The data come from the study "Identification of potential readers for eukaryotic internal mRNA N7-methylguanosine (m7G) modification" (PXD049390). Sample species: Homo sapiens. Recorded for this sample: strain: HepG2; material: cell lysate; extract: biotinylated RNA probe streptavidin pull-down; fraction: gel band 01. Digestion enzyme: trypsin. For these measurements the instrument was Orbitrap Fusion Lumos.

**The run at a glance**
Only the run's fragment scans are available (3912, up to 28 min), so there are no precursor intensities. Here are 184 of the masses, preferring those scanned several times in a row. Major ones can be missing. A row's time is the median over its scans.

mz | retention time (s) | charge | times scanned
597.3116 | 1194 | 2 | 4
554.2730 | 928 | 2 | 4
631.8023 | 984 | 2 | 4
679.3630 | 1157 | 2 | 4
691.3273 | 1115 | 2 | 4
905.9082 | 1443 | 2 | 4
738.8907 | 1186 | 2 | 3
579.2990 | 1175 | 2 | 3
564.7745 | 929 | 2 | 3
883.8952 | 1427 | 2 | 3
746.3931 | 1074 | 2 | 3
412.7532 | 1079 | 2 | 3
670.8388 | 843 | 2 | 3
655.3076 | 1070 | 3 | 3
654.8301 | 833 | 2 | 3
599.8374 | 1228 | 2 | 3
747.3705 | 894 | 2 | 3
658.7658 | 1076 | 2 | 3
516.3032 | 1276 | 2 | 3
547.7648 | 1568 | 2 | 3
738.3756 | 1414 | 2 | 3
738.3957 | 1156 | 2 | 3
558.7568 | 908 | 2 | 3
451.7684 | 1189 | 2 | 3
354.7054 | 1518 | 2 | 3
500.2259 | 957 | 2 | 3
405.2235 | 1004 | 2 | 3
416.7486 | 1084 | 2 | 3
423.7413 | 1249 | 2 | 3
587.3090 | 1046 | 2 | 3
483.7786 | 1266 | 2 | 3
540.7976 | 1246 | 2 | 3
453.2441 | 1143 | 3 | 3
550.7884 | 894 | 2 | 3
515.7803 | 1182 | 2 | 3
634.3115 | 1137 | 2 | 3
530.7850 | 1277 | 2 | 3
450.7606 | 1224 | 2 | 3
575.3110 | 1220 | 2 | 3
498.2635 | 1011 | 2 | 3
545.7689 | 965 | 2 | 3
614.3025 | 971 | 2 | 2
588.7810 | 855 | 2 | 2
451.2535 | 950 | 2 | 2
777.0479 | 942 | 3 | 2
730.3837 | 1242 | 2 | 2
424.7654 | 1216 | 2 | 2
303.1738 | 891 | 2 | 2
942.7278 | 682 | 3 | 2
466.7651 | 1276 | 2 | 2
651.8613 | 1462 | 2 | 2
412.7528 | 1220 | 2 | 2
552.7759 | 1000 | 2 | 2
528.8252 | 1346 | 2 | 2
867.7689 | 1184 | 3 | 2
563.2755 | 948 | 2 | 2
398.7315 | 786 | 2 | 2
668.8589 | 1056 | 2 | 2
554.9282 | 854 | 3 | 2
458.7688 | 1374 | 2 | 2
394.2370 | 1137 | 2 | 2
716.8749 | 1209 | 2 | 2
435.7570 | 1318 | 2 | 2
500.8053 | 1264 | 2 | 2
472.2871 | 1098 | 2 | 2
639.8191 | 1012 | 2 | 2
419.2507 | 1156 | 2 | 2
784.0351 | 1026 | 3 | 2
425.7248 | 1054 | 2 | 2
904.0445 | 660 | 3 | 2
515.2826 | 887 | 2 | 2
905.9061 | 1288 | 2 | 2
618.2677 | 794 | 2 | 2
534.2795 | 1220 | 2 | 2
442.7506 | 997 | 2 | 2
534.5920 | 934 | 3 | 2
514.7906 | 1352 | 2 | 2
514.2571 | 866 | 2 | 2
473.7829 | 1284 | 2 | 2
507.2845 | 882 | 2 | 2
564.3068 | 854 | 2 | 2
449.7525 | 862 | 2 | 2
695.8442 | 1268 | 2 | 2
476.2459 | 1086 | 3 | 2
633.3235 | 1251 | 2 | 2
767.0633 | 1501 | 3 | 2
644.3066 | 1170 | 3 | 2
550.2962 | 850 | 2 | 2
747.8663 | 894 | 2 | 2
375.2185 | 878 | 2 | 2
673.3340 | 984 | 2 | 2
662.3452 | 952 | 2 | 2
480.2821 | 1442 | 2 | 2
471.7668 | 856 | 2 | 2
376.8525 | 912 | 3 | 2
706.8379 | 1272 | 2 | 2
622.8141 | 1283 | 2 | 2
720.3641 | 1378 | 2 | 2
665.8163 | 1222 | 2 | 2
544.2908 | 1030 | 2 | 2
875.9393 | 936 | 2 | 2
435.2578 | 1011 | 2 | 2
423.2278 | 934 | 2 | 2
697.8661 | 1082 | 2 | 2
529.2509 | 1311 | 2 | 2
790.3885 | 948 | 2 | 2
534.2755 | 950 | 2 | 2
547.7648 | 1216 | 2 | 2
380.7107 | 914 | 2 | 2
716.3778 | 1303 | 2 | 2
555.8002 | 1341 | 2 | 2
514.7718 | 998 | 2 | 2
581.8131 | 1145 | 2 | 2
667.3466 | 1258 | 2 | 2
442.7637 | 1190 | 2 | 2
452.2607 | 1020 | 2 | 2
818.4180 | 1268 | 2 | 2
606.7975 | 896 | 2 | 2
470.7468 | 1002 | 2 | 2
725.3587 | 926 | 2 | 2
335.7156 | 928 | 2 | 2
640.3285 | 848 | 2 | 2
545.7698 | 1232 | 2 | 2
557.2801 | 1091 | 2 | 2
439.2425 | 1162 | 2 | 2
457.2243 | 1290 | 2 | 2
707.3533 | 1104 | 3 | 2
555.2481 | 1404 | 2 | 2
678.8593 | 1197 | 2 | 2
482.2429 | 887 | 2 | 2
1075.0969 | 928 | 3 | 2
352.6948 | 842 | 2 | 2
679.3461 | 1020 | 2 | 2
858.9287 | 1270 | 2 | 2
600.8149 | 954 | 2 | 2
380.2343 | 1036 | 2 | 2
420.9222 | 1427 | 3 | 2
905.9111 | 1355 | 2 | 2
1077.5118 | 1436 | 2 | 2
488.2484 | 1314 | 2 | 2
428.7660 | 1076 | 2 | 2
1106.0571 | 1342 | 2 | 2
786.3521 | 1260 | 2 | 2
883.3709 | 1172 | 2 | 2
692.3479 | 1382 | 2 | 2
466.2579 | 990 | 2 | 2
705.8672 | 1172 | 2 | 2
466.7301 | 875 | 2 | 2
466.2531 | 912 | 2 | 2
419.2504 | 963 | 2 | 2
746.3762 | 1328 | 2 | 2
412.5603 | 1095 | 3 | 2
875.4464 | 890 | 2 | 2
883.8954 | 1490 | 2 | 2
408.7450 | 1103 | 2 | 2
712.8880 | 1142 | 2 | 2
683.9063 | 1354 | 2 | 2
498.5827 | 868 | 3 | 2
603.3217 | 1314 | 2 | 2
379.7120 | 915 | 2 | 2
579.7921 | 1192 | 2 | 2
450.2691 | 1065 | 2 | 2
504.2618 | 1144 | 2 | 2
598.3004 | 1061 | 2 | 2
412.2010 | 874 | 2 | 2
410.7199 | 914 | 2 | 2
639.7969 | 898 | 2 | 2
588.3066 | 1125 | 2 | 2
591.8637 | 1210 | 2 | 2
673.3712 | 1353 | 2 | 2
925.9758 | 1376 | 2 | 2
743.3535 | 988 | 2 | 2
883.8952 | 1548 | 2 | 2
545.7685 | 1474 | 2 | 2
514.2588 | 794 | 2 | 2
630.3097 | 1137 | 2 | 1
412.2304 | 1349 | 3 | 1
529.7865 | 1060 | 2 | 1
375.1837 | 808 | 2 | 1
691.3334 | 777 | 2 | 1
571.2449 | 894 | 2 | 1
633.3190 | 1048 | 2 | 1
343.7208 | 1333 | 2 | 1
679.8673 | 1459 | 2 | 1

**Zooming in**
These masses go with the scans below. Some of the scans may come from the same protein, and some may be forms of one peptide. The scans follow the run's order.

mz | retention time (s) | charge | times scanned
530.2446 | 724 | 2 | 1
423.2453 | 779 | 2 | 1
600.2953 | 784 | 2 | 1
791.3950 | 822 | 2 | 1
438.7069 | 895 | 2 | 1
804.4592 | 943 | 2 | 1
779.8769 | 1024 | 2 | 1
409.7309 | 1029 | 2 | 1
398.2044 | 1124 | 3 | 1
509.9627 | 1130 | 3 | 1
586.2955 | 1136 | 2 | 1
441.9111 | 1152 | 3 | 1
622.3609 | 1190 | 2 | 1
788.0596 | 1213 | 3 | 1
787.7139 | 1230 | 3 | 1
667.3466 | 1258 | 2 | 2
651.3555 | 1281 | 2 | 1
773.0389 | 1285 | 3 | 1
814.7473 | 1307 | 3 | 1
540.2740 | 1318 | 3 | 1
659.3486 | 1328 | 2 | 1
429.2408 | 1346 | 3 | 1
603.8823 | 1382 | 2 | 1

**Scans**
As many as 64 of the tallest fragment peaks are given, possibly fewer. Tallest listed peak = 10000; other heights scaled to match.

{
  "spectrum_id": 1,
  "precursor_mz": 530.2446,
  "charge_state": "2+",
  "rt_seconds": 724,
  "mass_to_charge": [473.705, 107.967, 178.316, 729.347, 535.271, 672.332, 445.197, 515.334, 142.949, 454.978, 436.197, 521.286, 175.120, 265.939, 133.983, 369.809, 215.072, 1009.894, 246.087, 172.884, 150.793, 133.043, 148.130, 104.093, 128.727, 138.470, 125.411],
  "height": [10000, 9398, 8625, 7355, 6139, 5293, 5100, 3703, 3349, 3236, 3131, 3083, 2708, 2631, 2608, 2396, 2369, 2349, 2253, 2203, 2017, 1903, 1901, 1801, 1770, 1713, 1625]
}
Peak assignments: y1 +R (175.120); y3 +C(+57.02)T (436.197); y4 +V (535.271); y5 +H (672.332); y6 +G (729.347); y7++ +C(+57.02) (445.197); y8++ +G (473.705); immonium C(cam) (133.043)
Likeliest peptide: LGC(+57.02)GHVC(+57.02)TR (confidence 99%)
From: NFX1-type zinc finger-containing protein 1 (ZNFX1, Q9P2E3)

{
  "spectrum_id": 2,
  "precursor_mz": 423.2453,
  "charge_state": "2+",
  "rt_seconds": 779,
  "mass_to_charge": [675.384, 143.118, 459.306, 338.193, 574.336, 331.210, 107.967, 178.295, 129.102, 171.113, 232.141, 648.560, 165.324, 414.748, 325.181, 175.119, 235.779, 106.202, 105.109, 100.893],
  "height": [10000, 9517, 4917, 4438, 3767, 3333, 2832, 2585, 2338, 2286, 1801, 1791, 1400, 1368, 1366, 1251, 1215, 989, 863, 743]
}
Peak assignments: y1 +R (175.119); y2 +G (232.141); y3 +V (331.210); y4 +K (459.306); y5 +D (574.336); y6 +T (675.384); y6++ (338.193); b2 +GL (171.113); a2 (143.118)
Likeliest peptide: GLTDKVGR (confidence 99%)
From: DNA-directed RNA polymerase I subunit RPA1 (POLR1A, O95602)

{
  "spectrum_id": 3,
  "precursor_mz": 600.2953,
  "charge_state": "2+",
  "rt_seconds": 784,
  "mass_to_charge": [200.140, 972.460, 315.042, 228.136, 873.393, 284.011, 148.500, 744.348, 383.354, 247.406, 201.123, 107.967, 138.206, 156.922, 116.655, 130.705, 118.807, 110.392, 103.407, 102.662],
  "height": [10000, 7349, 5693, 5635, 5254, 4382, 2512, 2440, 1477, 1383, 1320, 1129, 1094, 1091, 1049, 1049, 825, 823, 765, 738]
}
Peak assignments: y6 (744.348); y7 +E (873.393); y8 +V (972.460); b2 +NI (228.136); a2 (200.140)
Likeliest peptide: NIVEC(+57.02)NSHVK (confidence 90%)
From: NFX1-type zinc finger-containing protein 1 (ZNFX1, Q9P2E3)

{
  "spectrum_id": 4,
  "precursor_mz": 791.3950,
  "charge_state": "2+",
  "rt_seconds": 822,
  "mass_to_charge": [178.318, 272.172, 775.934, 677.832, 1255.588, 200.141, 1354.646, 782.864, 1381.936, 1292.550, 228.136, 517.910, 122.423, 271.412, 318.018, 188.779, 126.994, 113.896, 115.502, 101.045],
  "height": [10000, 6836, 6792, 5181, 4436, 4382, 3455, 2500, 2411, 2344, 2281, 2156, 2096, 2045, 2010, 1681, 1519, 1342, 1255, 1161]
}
Against scan 3, this peptide measures about 382.20 Da heavier. The peaks in common include scan 3's b2. Moved by the same mass: scan 3's y7 to 1255.588 (y10 here), y8 to 1354.646 (y11 here).
Peak assignments: y2 +PR (272.172); y10 (1255.588); y11 +V (1354.646); y11++ (677.832); b2 +NI (228.136); a2 (200.141)
Likeliest peptide: NIVEC(+57.02)NSHVKEPR (confidence 90%)
From: NFX1-type zinc finger-containing protein 1 (ZNFX1, Q9P2E3)

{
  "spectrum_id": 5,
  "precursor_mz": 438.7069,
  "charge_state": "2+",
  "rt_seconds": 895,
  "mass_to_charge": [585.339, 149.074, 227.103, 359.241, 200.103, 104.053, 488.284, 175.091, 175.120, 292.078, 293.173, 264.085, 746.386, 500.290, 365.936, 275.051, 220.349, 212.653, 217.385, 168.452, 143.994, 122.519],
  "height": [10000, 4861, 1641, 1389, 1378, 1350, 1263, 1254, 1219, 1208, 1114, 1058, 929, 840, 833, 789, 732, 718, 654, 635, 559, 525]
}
Peak assignments: y1 +R (175.120); y3 +IA (359.241); y4 +E (488.284); y5 +P (585.339); y5++ (293.173); b2 +MC(+57.02) (292.078); a2 (264.085); internal PE (227.103); immonium M (104.053)
Likeliest peptide: MC(+57.02)PEIAR (confidence 98%)
From: NFX1-type zinc finger-containing protein 1 (ZNFX1, Q9P2E3)

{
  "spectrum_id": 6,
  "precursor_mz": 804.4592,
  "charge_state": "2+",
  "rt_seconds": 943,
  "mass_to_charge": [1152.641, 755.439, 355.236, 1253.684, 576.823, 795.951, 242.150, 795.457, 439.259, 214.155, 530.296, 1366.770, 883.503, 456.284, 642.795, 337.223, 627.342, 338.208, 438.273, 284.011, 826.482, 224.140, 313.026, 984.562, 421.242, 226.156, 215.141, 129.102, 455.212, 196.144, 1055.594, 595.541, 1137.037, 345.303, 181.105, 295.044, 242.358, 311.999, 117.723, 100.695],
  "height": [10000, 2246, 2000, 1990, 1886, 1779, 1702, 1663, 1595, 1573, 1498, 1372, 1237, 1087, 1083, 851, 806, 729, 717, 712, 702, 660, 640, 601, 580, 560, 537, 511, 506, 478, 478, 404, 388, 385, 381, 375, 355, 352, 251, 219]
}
Peak assignments: y5 (530.296); y7 +PK (755.439); y8 +A (826.482); y9 +G (883.503); y10 +T (984.562); y11 +A (1055.594); y12 +P (1152.641); y12++ (576.823); y13 +T (1253.684); y13++ (627.342); y14 +L (1366.770); b2 +QL (242.150); b3 +L (355.236); b4 +T (456.284); y1-H2O (129.102); b2-H2O (224.140); b3-H2O (337.223); b3-NH3 (338.208); b4-H2O (438.273); b4-NH3 (439.259); a2 (214.155); precursor-H2O++ (795.457); precursor-NH3++ (795.951); internal LT (215.141); internal PK (226.156)
Likeliest peptide: QLLTPATGAPKPQGTK (confidence 99%)
From: DNA-directed RNA polymerase I subunit RPA1 (POLR1A, O95602)

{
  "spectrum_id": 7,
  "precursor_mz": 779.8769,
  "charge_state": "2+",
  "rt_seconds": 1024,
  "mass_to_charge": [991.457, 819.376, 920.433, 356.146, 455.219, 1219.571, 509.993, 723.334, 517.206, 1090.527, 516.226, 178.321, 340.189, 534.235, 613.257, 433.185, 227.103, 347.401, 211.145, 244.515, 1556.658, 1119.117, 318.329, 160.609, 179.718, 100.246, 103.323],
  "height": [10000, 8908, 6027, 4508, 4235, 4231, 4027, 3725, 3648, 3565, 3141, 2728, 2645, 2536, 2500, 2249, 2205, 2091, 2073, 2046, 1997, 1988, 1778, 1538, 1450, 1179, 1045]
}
Peak assignments: y7 (819.376); y8 +T (920.433); y9 +A (991.457); y10 +V (1090.527); y11 +E (1219.571); y13++ +PE (723.334); b2 +LP (211.145); b3 +E (340.189); internal PE (227.103); internal PEE (356.146); internal PEEV (455.219)
Likeliest peptide: LPEEVATPTTDEEK (confidence 99%)
From: DNA-directed RNA polymerase I subunit RPA1 (POLR1A, O95602)

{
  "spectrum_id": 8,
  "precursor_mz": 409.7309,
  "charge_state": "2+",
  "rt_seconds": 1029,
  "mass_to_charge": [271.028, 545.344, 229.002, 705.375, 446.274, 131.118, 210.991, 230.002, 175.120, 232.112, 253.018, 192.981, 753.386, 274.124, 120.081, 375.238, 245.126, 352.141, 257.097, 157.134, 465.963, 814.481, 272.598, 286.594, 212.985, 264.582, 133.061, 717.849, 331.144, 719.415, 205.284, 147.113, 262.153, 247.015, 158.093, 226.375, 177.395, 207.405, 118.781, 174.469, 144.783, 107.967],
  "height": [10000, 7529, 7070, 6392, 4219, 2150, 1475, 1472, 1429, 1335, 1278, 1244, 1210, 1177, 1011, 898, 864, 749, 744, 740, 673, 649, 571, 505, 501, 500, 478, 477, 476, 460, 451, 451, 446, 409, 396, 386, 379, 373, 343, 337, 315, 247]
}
Peak assignments: y1 +R (175.120); y2 +S (262.153); y3 +L (375.238); y4 +A (446.274); y5 +V (545.344); y6 +C(+57.02) (705.375); b2 +IC(+57.02) (274.124); y1-NH3 (158.093); y2-NH3 (245.126); internal C(+57.02)VA (331.144)
Likeliest peptide: IC(+57.02)VALSR (confidence 99%)
From: NFX1-type zinc finger-containing protein 1 (ZNFX1, Q9P2E3)

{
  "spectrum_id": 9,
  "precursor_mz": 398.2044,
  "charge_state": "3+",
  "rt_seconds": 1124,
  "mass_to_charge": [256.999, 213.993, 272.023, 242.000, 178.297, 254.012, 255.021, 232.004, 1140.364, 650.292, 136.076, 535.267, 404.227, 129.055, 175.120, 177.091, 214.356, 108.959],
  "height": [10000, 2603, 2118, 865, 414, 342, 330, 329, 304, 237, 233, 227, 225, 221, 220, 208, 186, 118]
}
Peak assignments: y1 +R (175.120); y3 +TQ (404.227); y4 +M (535.267); y5 +D (650.292)
Likeliest peptide: TALSAVDMTQR (confidence 90%)
From: DNA-directed RNA polymerase I subunit RPA1 (POLR1A, O95602)

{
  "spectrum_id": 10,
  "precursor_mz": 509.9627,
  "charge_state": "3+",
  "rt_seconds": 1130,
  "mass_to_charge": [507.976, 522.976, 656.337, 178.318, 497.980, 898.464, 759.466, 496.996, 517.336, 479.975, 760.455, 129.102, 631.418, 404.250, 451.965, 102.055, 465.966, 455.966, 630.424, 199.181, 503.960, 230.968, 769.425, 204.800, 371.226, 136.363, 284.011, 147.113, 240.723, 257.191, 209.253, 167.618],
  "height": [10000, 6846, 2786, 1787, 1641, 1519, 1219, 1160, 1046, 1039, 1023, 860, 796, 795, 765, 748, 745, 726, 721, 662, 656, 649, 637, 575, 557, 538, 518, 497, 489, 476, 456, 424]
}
Peak assignments: y1 +K (147.113); y3 +KE (404.250); y4 +I (517.336); y5 +I (630.424); y6 +E (759.466); b5 (656.337); b6 +I (769.425); b7 +E (898.464); y1-H2O (129.102); y6-H2O++ (371.226); precursor-H2O+++ (503.960); immonium E (102.055)
Likeliest peptide: QRLEEIEIIKEK (confidence 99%)
From: NFX1-type zinc finger-containing protein 1 (ZNFX1, Q9P2E3)

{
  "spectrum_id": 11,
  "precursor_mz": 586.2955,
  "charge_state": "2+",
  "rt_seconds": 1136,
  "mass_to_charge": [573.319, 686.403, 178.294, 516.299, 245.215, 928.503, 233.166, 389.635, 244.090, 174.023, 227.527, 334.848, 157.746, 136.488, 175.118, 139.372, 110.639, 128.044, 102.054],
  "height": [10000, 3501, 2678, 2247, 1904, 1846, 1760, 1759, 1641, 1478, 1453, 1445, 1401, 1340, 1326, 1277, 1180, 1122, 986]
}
Peak assignments: y1 +R (175.118); y4 +PML (516.299); y5 +G (573.319); y6 +I (686.403); y8 +NQ (928.503); b2 +EN (244.090); a1 (102.054)
Likeliest peptide: ENNQIGPMLR (confidence 99%)
From: NFX1-type zinc finger-containing protein 1 (ZNFX1, Q9P2E3)

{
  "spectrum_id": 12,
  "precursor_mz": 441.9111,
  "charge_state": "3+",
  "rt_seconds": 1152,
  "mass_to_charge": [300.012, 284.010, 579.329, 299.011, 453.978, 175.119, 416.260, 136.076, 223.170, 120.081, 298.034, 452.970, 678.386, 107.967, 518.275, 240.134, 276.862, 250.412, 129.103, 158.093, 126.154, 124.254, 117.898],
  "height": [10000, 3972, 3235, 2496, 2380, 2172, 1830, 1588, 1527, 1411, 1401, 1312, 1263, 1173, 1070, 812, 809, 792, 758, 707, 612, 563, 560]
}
Peak assignments: y1 +R (175.119); y3 +QL (416.260); y4 +Y (579.329); y5 +V (678.386); b4 (518.275); y1-NH3 (158.093); immonium F (120.081); immonium Y (136.076)
Likeliest peptide: QNKFQVYQLR (confidence 99%)
From: DNA-directed RNA polymerase I subunit RPA1 (POLR1A, O95602)

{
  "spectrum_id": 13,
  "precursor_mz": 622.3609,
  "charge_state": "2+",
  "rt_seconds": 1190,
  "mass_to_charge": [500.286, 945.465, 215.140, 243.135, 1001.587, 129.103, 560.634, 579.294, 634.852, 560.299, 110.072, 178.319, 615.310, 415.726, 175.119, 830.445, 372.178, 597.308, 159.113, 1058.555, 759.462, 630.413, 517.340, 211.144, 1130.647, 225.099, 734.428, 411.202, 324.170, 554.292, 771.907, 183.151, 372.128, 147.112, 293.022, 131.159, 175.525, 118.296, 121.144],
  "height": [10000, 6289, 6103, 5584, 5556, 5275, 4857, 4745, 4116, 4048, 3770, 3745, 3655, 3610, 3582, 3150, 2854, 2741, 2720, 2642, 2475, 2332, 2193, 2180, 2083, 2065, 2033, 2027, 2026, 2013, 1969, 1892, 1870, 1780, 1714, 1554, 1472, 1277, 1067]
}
Against scan 10, the neutral mass is about 284.16 Da lighter. The peaks in common include that scan's y1, y4, y5 and y6. Moved by the same mass: scan 10's b5 to 372.178 (b3 here).
Peak assignments: y1 +K (147.112); y4 +IKE (517.340); y5 +I (630.413); y6 +E (759.462); y8 +EI (1001.587); y9 +E (1130.647); b2 +LE (243.135); b3 +E (372.178); y1-H2O (129.103); a2 (215.140)
Likeliest peptide: LEEIEIIKEK (confidence 99%)
From: NFX1-type zinc finger-containing protein 1 (ZNFX1, Q9P2E3)
Further peaks fit a co-eluting peptide: SVHSSVPLLNSKDPIDR/3 at m/z 622.00, with y1 (175.119); b3 (324.170); b4 (411.202); y4 (500.286); y5 (615.310)

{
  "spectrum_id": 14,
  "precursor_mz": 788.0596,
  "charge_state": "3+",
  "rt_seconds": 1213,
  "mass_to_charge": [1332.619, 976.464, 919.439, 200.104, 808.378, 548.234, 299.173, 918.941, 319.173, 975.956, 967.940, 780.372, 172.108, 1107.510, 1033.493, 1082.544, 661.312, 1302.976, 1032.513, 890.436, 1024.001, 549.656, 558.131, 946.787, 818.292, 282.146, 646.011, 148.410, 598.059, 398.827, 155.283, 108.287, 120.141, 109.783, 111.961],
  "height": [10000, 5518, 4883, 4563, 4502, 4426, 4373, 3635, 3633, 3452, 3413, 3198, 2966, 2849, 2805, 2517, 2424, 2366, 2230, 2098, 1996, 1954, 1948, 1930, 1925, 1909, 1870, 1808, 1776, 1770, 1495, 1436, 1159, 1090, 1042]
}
Peak assignments: y3 +GSR (319.173); y10 (1107.510); y13 +PGA (1332.619); y17++ (890.436); y18++ +G (918.941); y19++ +N (975.956); y20++ +I (1032.513); b2 +QA (200.104); b3 +V (299.173); y20-NH3++ (1024.001); b3-NH3 (282.146); a2 (172.108); y18++ isotope (919.439); y19++ isotope (976.464)
Likeliest peptide: QAVINGPNVHPGASMVINEDGSR (confidence 90%)
From: DNA-directed RNA polymerase I subunit RPA1 (POLR1A, O95602)

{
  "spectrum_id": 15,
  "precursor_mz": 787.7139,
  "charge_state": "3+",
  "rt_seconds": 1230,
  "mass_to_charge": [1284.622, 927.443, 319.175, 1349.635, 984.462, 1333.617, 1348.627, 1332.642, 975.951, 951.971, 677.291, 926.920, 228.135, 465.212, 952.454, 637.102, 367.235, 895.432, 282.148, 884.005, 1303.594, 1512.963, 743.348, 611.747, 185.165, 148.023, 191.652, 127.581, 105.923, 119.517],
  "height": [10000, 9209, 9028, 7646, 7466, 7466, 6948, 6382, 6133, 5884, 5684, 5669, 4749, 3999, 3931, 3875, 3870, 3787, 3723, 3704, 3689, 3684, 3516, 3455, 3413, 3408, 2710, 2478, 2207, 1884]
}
Peak assignments: y3 +GSR (319.175); y6 +NED (677.291); y13 (1348.627); y14++ +H (743.348); b3 +(-17.03)-QAV (282.148); y13-CH4SO (1284.622); y13 isotope (1349.635)
Likeliest peptide: (-17.03)-QAVINGPNVHPGASM(+15.99)VINEDGSR (confidence 90%)
From: DNA-directed RNA polymerase I subunit RPA1 (POLR1A, O95602)

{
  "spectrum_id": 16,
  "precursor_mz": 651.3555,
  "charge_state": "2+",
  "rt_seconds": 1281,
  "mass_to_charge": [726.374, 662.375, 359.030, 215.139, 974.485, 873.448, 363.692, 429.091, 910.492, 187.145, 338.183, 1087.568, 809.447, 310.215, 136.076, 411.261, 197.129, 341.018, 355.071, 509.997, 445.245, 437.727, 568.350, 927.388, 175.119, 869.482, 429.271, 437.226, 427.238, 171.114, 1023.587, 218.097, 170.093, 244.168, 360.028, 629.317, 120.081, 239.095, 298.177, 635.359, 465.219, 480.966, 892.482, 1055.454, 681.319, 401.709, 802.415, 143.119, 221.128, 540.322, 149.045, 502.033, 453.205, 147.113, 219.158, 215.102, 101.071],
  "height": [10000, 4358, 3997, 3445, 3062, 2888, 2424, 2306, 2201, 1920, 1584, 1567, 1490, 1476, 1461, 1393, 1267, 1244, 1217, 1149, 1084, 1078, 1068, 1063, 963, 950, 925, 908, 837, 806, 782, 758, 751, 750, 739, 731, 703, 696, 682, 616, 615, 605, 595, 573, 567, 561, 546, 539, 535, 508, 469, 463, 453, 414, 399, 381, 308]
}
Peak assignments: y1 +R (175.119); y5 (629.317); y6 +P (726.374); y6++ (363.692); y7 +F (873.448); y7++ (437.226); y8 +T (974.485); y9 +I (1087.568); b2 +LT (215.139); b4 +IT (429.271); y6-CH4SO (662.375); y7-CH4SO (809.447); y8-CH4SO (910.492); b2-H2O (197.129); b3-H2O (310.215); b4-H2O (411.261); a2 (187.145); immonium F (120.081)
Likeliest peptide: LTITFPAM(+15.99)VHR (confidence 98%)
From: DNA-directed RNA polymerase I subunit RPA1 (POLR1A, O95602)

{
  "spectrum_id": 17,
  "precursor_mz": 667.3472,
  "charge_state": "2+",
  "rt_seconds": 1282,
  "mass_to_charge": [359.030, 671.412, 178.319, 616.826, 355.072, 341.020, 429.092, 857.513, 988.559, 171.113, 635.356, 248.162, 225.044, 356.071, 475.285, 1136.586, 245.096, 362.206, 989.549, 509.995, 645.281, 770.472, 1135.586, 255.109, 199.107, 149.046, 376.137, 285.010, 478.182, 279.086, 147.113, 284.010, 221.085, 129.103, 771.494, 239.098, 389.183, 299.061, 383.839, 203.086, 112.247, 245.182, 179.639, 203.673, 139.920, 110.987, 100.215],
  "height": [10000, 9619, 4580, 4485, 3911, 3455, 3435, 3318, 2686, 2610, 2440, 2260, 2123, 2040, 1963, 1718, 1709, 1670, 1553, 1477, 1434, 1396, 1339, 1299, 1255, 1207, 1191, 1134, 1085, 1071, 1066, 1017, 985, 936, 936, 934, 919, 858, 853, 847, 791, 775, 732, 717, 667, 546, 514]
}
Peak assignments: y1 +K (147.113); y2 +T (248.162); y3 +N (362.206); y4 +L (475.285); y6 +PV (671.412); y7 +V (770.472); y8 +S (857.513); y9 +M (988.559); y10 +M(+15.99) (1135.586); y11++ +P (616.826); b2 +TP (199.107); y1-H2O (129.103); b6-H2O (645.281); a2 (171.113); internal PM(+15.99)M (376.137); y10 isotope (1136.586)
Likeliest peptide: TPM(+15.99)MSVPVLNTK (confidence 90%); TPMM(+15.99)SVPVLNTK (confidence 5%)
From: DNA-directed RNA polymerase I subunit RPA1 (POLR1A, O95602)

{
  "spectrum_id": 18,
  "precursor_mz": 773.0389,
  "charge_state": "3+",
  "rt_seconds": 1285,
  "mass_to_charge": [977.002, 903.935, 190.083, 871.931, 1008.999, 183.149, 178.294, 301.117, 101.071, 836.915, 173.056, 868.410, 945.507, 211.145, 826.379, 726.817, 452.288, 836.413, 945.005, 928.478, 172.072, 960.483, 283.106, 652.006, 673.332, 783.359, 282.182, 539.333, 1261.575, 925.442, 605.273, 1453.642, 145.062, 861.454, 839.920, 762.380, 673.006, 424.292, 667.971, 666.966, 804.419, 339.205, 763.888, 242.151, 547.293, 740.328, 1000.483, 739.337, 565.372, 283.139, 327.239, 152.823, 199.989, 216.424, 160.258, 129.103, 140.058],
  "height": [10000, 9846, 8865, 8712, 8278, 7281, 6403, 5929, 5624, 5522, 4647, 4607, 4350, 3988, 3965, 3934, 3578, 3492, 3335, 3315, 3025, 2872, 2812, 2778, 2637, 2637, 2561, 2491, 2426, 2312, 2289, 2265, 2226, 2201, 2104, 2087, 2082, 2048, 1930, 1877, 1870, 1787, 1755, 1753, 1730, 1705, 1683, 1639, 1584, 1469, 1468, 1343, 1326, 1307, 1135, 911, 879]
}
Peak assignments: y7 (739.337); y8 +S (826.379); y9 +V (925.442); y11++ +HM(+15.99) (605.273); y13++ +QD (726.817); y14++ +I (783.359); y16++ +GL (868.410); y17++ +A (903.935); y18++ +L (960.483); y19++ +P (1008.999); y19+++ (673.006); b2 +DG (173.056); b3 +Q (301.117); y8-CH4SO (762.380); y16-CH4SO++ (836.413); y17-CH4SO++ (871.931); y18-CH4SO++ (928.478); y19-CH4SO++ (977.002); y19-NH3++ (1000.483); b3-H2O (283.106); a2 (145.062); internal LAG (242.151); internal PLA (282.182); internal GQP (283.139); internal QPL (339.205); internal PLAGL (452.288); internal PLAGLI (565.372); immonium Q (101.071); y16-CH4SO++ isotope (836.915)
Likeliest peptide: DGQPLAGLIQDHM(+15.99)VSGASM(+15.99)TTR (confidence 99%)
From: DNA-directed RNA polymerase I subunit RPA1 (POLR1A, O95602)

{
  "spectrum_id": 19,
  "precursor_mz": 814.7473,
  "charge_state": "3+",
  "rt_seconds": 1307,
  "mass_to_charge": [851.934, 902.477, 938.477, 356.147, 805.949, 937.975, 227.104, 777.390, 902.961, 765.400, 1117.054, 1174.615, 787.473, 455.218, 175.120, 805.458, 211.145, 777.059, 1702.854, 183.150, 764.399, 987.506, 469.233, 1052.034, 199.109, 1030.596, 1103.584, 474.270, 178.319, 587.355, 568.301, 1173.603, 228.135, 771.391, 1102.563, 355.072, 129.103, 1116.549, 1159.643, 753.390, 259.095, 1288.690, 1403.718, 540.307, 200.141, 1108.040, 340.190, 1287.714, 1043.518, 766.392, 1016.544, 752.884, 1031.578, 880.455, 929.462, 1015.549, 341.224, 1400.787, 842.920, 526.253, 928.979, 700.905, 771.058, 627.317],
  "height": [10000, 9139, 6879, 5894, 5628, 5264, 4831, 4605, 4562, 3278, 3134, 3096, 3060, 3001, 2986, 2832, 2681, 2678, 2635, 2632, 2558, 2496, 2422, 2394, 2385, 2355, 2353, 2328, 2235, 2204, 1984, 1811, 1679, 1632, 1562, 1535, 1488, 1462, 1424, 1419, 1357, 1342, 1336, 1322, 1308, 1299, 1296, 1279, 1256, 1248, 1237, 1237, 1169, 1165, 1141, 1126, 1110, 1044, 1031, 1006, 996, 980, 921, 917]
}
Against scan 7, this peptide measures about 883.48 Da heavier. The peaks in common include that scan's b2 and b3. Shifted by that mass: scan 7's y7 to 1702.854 (y15 here).
Peak assignments: y1 +R (175.120); y4 +AID (474.270); y5 +I (587.355); y7 +SL (787.473); y9 +KD (1030.596); y10 +E (1159.643); y11 +E (1288.690); y12 +D (1403.718); y13++ +T (752.884); y15 +PT (1702.854); y15++ (851.934); y17++ +AT (937.975); y18++ +V (987.506); y19++ +E (1052.034); y20++ +E (1116.549); y21+++ +P (777.059); b2 +LP (211.145); b3 +E (340.190); b4 +E (469.233); b5 +V (568.301); b9 (938.477); y15-H2O++ (842.920); y17-H2O++ (928.979); y17-NH3++ (929.462); y19-NH3++ (1043.518); y20-NH3++ (1108.040); a2 (183.150); a5 (540.307); internal TP (199.109); internal PE (227.104); internal EE (259.095); internal PEE (356.147); internal PEEV (455.218); internal PEEVA (526.253); y13++ isotope (753.390); y21+++ isotope (777.390); y20++ isotope (1117.054)
Likeliest peptide: LPEEVATPTTDEEKDSLIAIDR (confidence 99%)
From: DNA-directed RNA polymerase I subunit RPA1 (POLR1A, O95602)

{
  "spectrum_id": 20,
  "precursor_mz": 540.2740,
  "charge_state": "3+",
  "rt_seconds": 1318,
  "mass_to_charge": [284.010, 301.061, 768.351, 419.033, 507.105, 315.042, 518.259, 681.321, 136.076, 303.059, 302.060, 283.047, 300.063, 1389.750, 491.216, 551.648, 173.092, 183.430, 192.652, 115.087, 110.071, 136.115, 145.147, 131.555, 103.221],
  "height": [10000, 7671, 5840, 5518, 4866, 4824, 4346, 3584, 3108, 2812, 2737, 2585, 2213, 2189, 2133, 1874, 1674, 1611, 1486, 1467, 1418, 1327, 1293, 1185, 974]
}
Peak assignments: y4 (518.259); y5 +Y (681.321); y6 +S (768.351); a2 (115.087); immonium Y (136.076)
Likeliest peptide: AALNLPEAASYDEVR (confidence 60%)
From: DNA-directed RNA polymerase I subunit RPA1 (POLR1A, O95602), if the peptide is right

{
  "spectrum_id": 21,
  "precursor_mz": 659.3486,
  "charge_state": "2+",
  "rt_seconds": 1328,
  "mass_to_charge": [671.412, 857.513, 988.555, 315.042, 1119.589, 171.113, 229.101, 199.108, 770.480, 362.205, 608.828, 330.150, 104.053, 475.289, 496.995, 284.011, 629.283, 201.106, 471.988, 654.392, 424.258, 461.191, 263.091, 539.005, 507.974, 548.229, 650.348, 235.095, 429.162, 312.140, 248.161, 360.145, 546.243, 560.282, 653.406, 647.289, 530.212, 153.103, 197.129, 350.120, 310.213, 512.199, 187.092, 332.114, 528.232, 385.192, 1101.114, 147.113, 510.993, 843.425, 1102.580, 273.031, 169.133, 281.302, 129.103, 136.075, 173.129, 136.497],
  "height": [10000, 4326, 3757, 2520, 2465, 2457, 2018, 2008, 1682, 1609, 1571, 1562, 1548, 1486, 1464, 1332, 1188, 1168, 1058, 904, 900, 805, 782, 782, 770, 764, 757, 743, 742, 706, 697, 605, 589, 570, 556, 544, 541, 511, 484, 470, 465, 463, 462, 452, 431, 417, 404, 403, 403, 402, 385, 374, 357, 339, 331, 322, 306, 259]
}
Compared with scan 17, this peptide measures about 16.00 Da lighter. The peaks in common include scan 17's y1, y2, y3, y4, y6, y7, y8 and y9. Shifted by that mass, divided by the ion's charge: scan 17's y10 to 1119.589, y11++ to 608.828.
Peak assignments: y1 +K (147.113); y2 +T (248.161); y3 +N (362.205); y4 +L (475.289); y6 +PV (671.412); y7 +V (770.480); y8 +S (857.513); y9 +M (988.555); y10 +M (1119.589); y11++ +P (608.828); b2 +TP (199.108); b3 +M (330.150); b4 +M (461.191); b5 +S (548.229); b6 +V (647.289); y1-H2O (129.103); y6-H2O (653.406); y6-NH3 (654.392); b3-H2O (312.140); b5-H2O (530.212); b6-H2O (629.283); a2 (171.113); precursor-H2O++ (650.348); internal VP-CO (169.133); internal VP (197.129); internal PM-CO (201.106); internal PM (229.101); internal MM-CO (235.095); internal MM (263.091); internal PVL (310.213); internal MMS-H2O (332.114); internal MMS (350.120); internal PMM (360.145); internal PVLN (424.258); internal PMMSV (546.243); immonium M (104.053)
Likeliest peptide: TPMMSVPVLNTK (confidence 99%)
From: DNA-directed RNA polymerase I subunit RPA1 (POLR1A, O95602)

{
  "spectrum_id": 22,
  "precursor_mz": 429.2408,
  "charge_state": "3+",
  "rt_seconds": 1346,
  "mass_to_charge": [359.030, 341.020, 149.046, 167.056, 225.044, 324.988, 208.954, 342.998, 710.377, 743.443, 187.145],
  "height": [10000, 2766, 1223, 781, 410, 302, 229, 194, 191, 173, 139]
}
Peak assignments: y6 (710.377); a2 (187.145)
Likeliest peptide: LTITFPAMVHR (confidence 60%)
From: DNA-directed RNA polymerase I subunit RPA1 (POLR1A, O95602), if the peptide is right

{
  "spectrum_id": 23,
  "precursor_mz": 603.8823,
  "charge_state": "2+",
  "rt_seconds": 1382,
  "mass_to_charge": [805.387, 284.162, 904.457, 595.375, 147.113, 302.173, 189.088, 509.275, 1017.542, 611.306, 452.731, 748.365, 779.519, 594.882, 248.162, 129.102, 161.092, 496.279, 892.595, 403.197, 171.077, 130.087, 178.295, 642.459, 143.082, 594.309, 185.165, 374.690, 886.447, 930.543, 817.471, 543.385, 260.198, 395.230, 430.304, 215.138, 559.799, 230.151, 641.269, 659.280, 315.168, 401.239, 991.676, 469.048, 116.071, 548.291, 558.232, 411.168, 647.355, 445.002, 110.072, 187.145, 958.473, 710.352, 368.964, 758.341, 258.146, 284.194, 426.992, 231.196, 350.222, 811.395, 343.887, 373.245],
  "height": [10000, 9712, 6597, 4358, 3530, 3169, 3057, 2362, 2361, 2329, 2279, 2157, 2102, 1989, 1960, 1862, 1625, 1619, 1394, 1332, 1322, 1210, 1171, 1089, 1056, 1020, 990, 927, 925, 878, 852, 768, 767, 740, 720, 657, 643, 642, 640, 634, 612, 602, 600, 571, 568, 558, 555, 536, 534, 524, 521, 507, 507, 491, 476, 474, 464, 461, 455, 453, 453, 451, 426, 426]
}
Peak assignments: y1 +K (147.113); y2 +L (260.198); y4 +GI (430.304); y5 +L (543.385); y6 +V (642.459); y7 +H (779.519); y8 +L (892.595); y9 +V (991.676); b3 +QSV (315.168); y1-H2O (129.102); y1-NH3 (130.087); b5-NH3 (548.291); b6-NH3 (647.355); b9-NH3 (930.543); precursor-H2O++ (594.882); precursor-NH3++ (595.375); internal VLH (350.222); immonium H (110.072)
Likeliest peptide: QSVLHVLGILK (confidence 99%)
From: NFX1-type zinc finger-containing protein 1 (ZNFX1, Q9P2E3)
Further peaks fit a co-eluting peptide: STLVGHDTFTK/2 at m/z 603.31, with b2 (189.088); y2 (248.162); b3 (302.173); y3 (395.230); b4 (401.239); y4 (496.279); y5 (611.306); b7 (710.352); y6 (748.365); y7 (805.387); b8 (811.395); y8 (904.457); b9 (958.473); y9 (1017.542)

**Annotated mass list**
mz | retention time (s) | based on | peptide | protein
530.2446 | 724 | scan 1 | LGC(+57.02)GHVC(+57.02)TR | ZNFX1
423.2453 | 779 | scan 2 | GLTDKVGR | POLR1A
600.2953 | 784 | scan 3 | NIVEC(+57.02)NSHVK | ZNFX1
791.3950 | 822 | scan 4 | NIVEC(+57.02)NSHVKEPR | ZNFX1
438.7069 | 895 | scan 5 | MC(+57.02)PEIAR | ZNFX1
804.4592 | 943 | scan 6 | QLLTPATGAPKPQGTK | POLR1A
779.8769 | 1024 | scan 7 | LPEEVATPTTDEEK | POLR1A
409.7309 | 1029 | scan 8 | IC(+57.02)VALSR | ZNFX1
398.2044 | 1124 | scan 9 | TALSAVDMTQR | POLR1A
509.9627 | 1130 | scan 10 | QRLEEIEIIKEK | ZNFX1
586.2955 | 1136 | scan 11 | ENNQIGPMLR | ZNFX1
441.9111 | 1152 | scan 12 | QNKFQVYQLR | POLR1A
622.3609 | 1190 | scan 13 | LEEIEIIKEK | ZNFX1
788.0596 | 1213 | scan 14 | QAVINGPNVHPGASMVINEDGSR | POLR1A
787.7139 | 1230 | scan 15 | (-17.03)-QAVINGPNVHPGASM(+15.99)VINEDGSR | POLR1A
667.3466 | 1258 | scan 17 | TPM(+15.99)MSVPVLNTK (site uncertain) | POLR1A
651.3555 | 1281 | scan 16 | LTITFPAM(+15.99)VHR | POLR1A
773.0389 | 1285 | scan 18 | DGQPLAGLIQDHM(+15.99)VSGASM(+15.99)TTR | POLR1A
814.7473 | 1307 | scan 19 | LPEEVATPTTDEEKDSLIAIDR | POLR1A
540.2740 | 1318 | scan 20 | AALNLPEAASYDEVR (uncertain) | POLR1A, if the peptide is right
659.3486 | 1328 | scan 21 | TPMMSVPVLNTK | POLR1A
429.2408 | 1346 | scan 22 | LTITFPAMVHR (uncertain) | POLR1A, if the peptide is right
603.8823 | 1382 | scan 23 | QSVLHVLGILK | ZNFX1

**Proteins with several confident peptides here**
- Scans 1, 3, 4, 5, 8, 10, 11, 13 and 23: 9 peptides of NFX1-type zinc finger-containing protein 1 (ZNFX1, Q9P2E3). These scans cover residues 202-212, 535-547, 1075-1081, 1217-1223, 1252-1261, 1296-1304 and 1638-1649 of its 1918 residues.
- Scans 2, 6, 7, 9, 12, 14, 15, 16, 17, 18, 19 and 21: 10 peptides of DNA-directed RNA polymerase I subunit RPA1 (POLR1A, O95602). These scans cover residues 223-233, 351-372, 482-515, 521-536, 623-644, 660-667, 1261-1272 and 1309-1318 of its 1720 residues. Scans 20 and 22 may belong here too.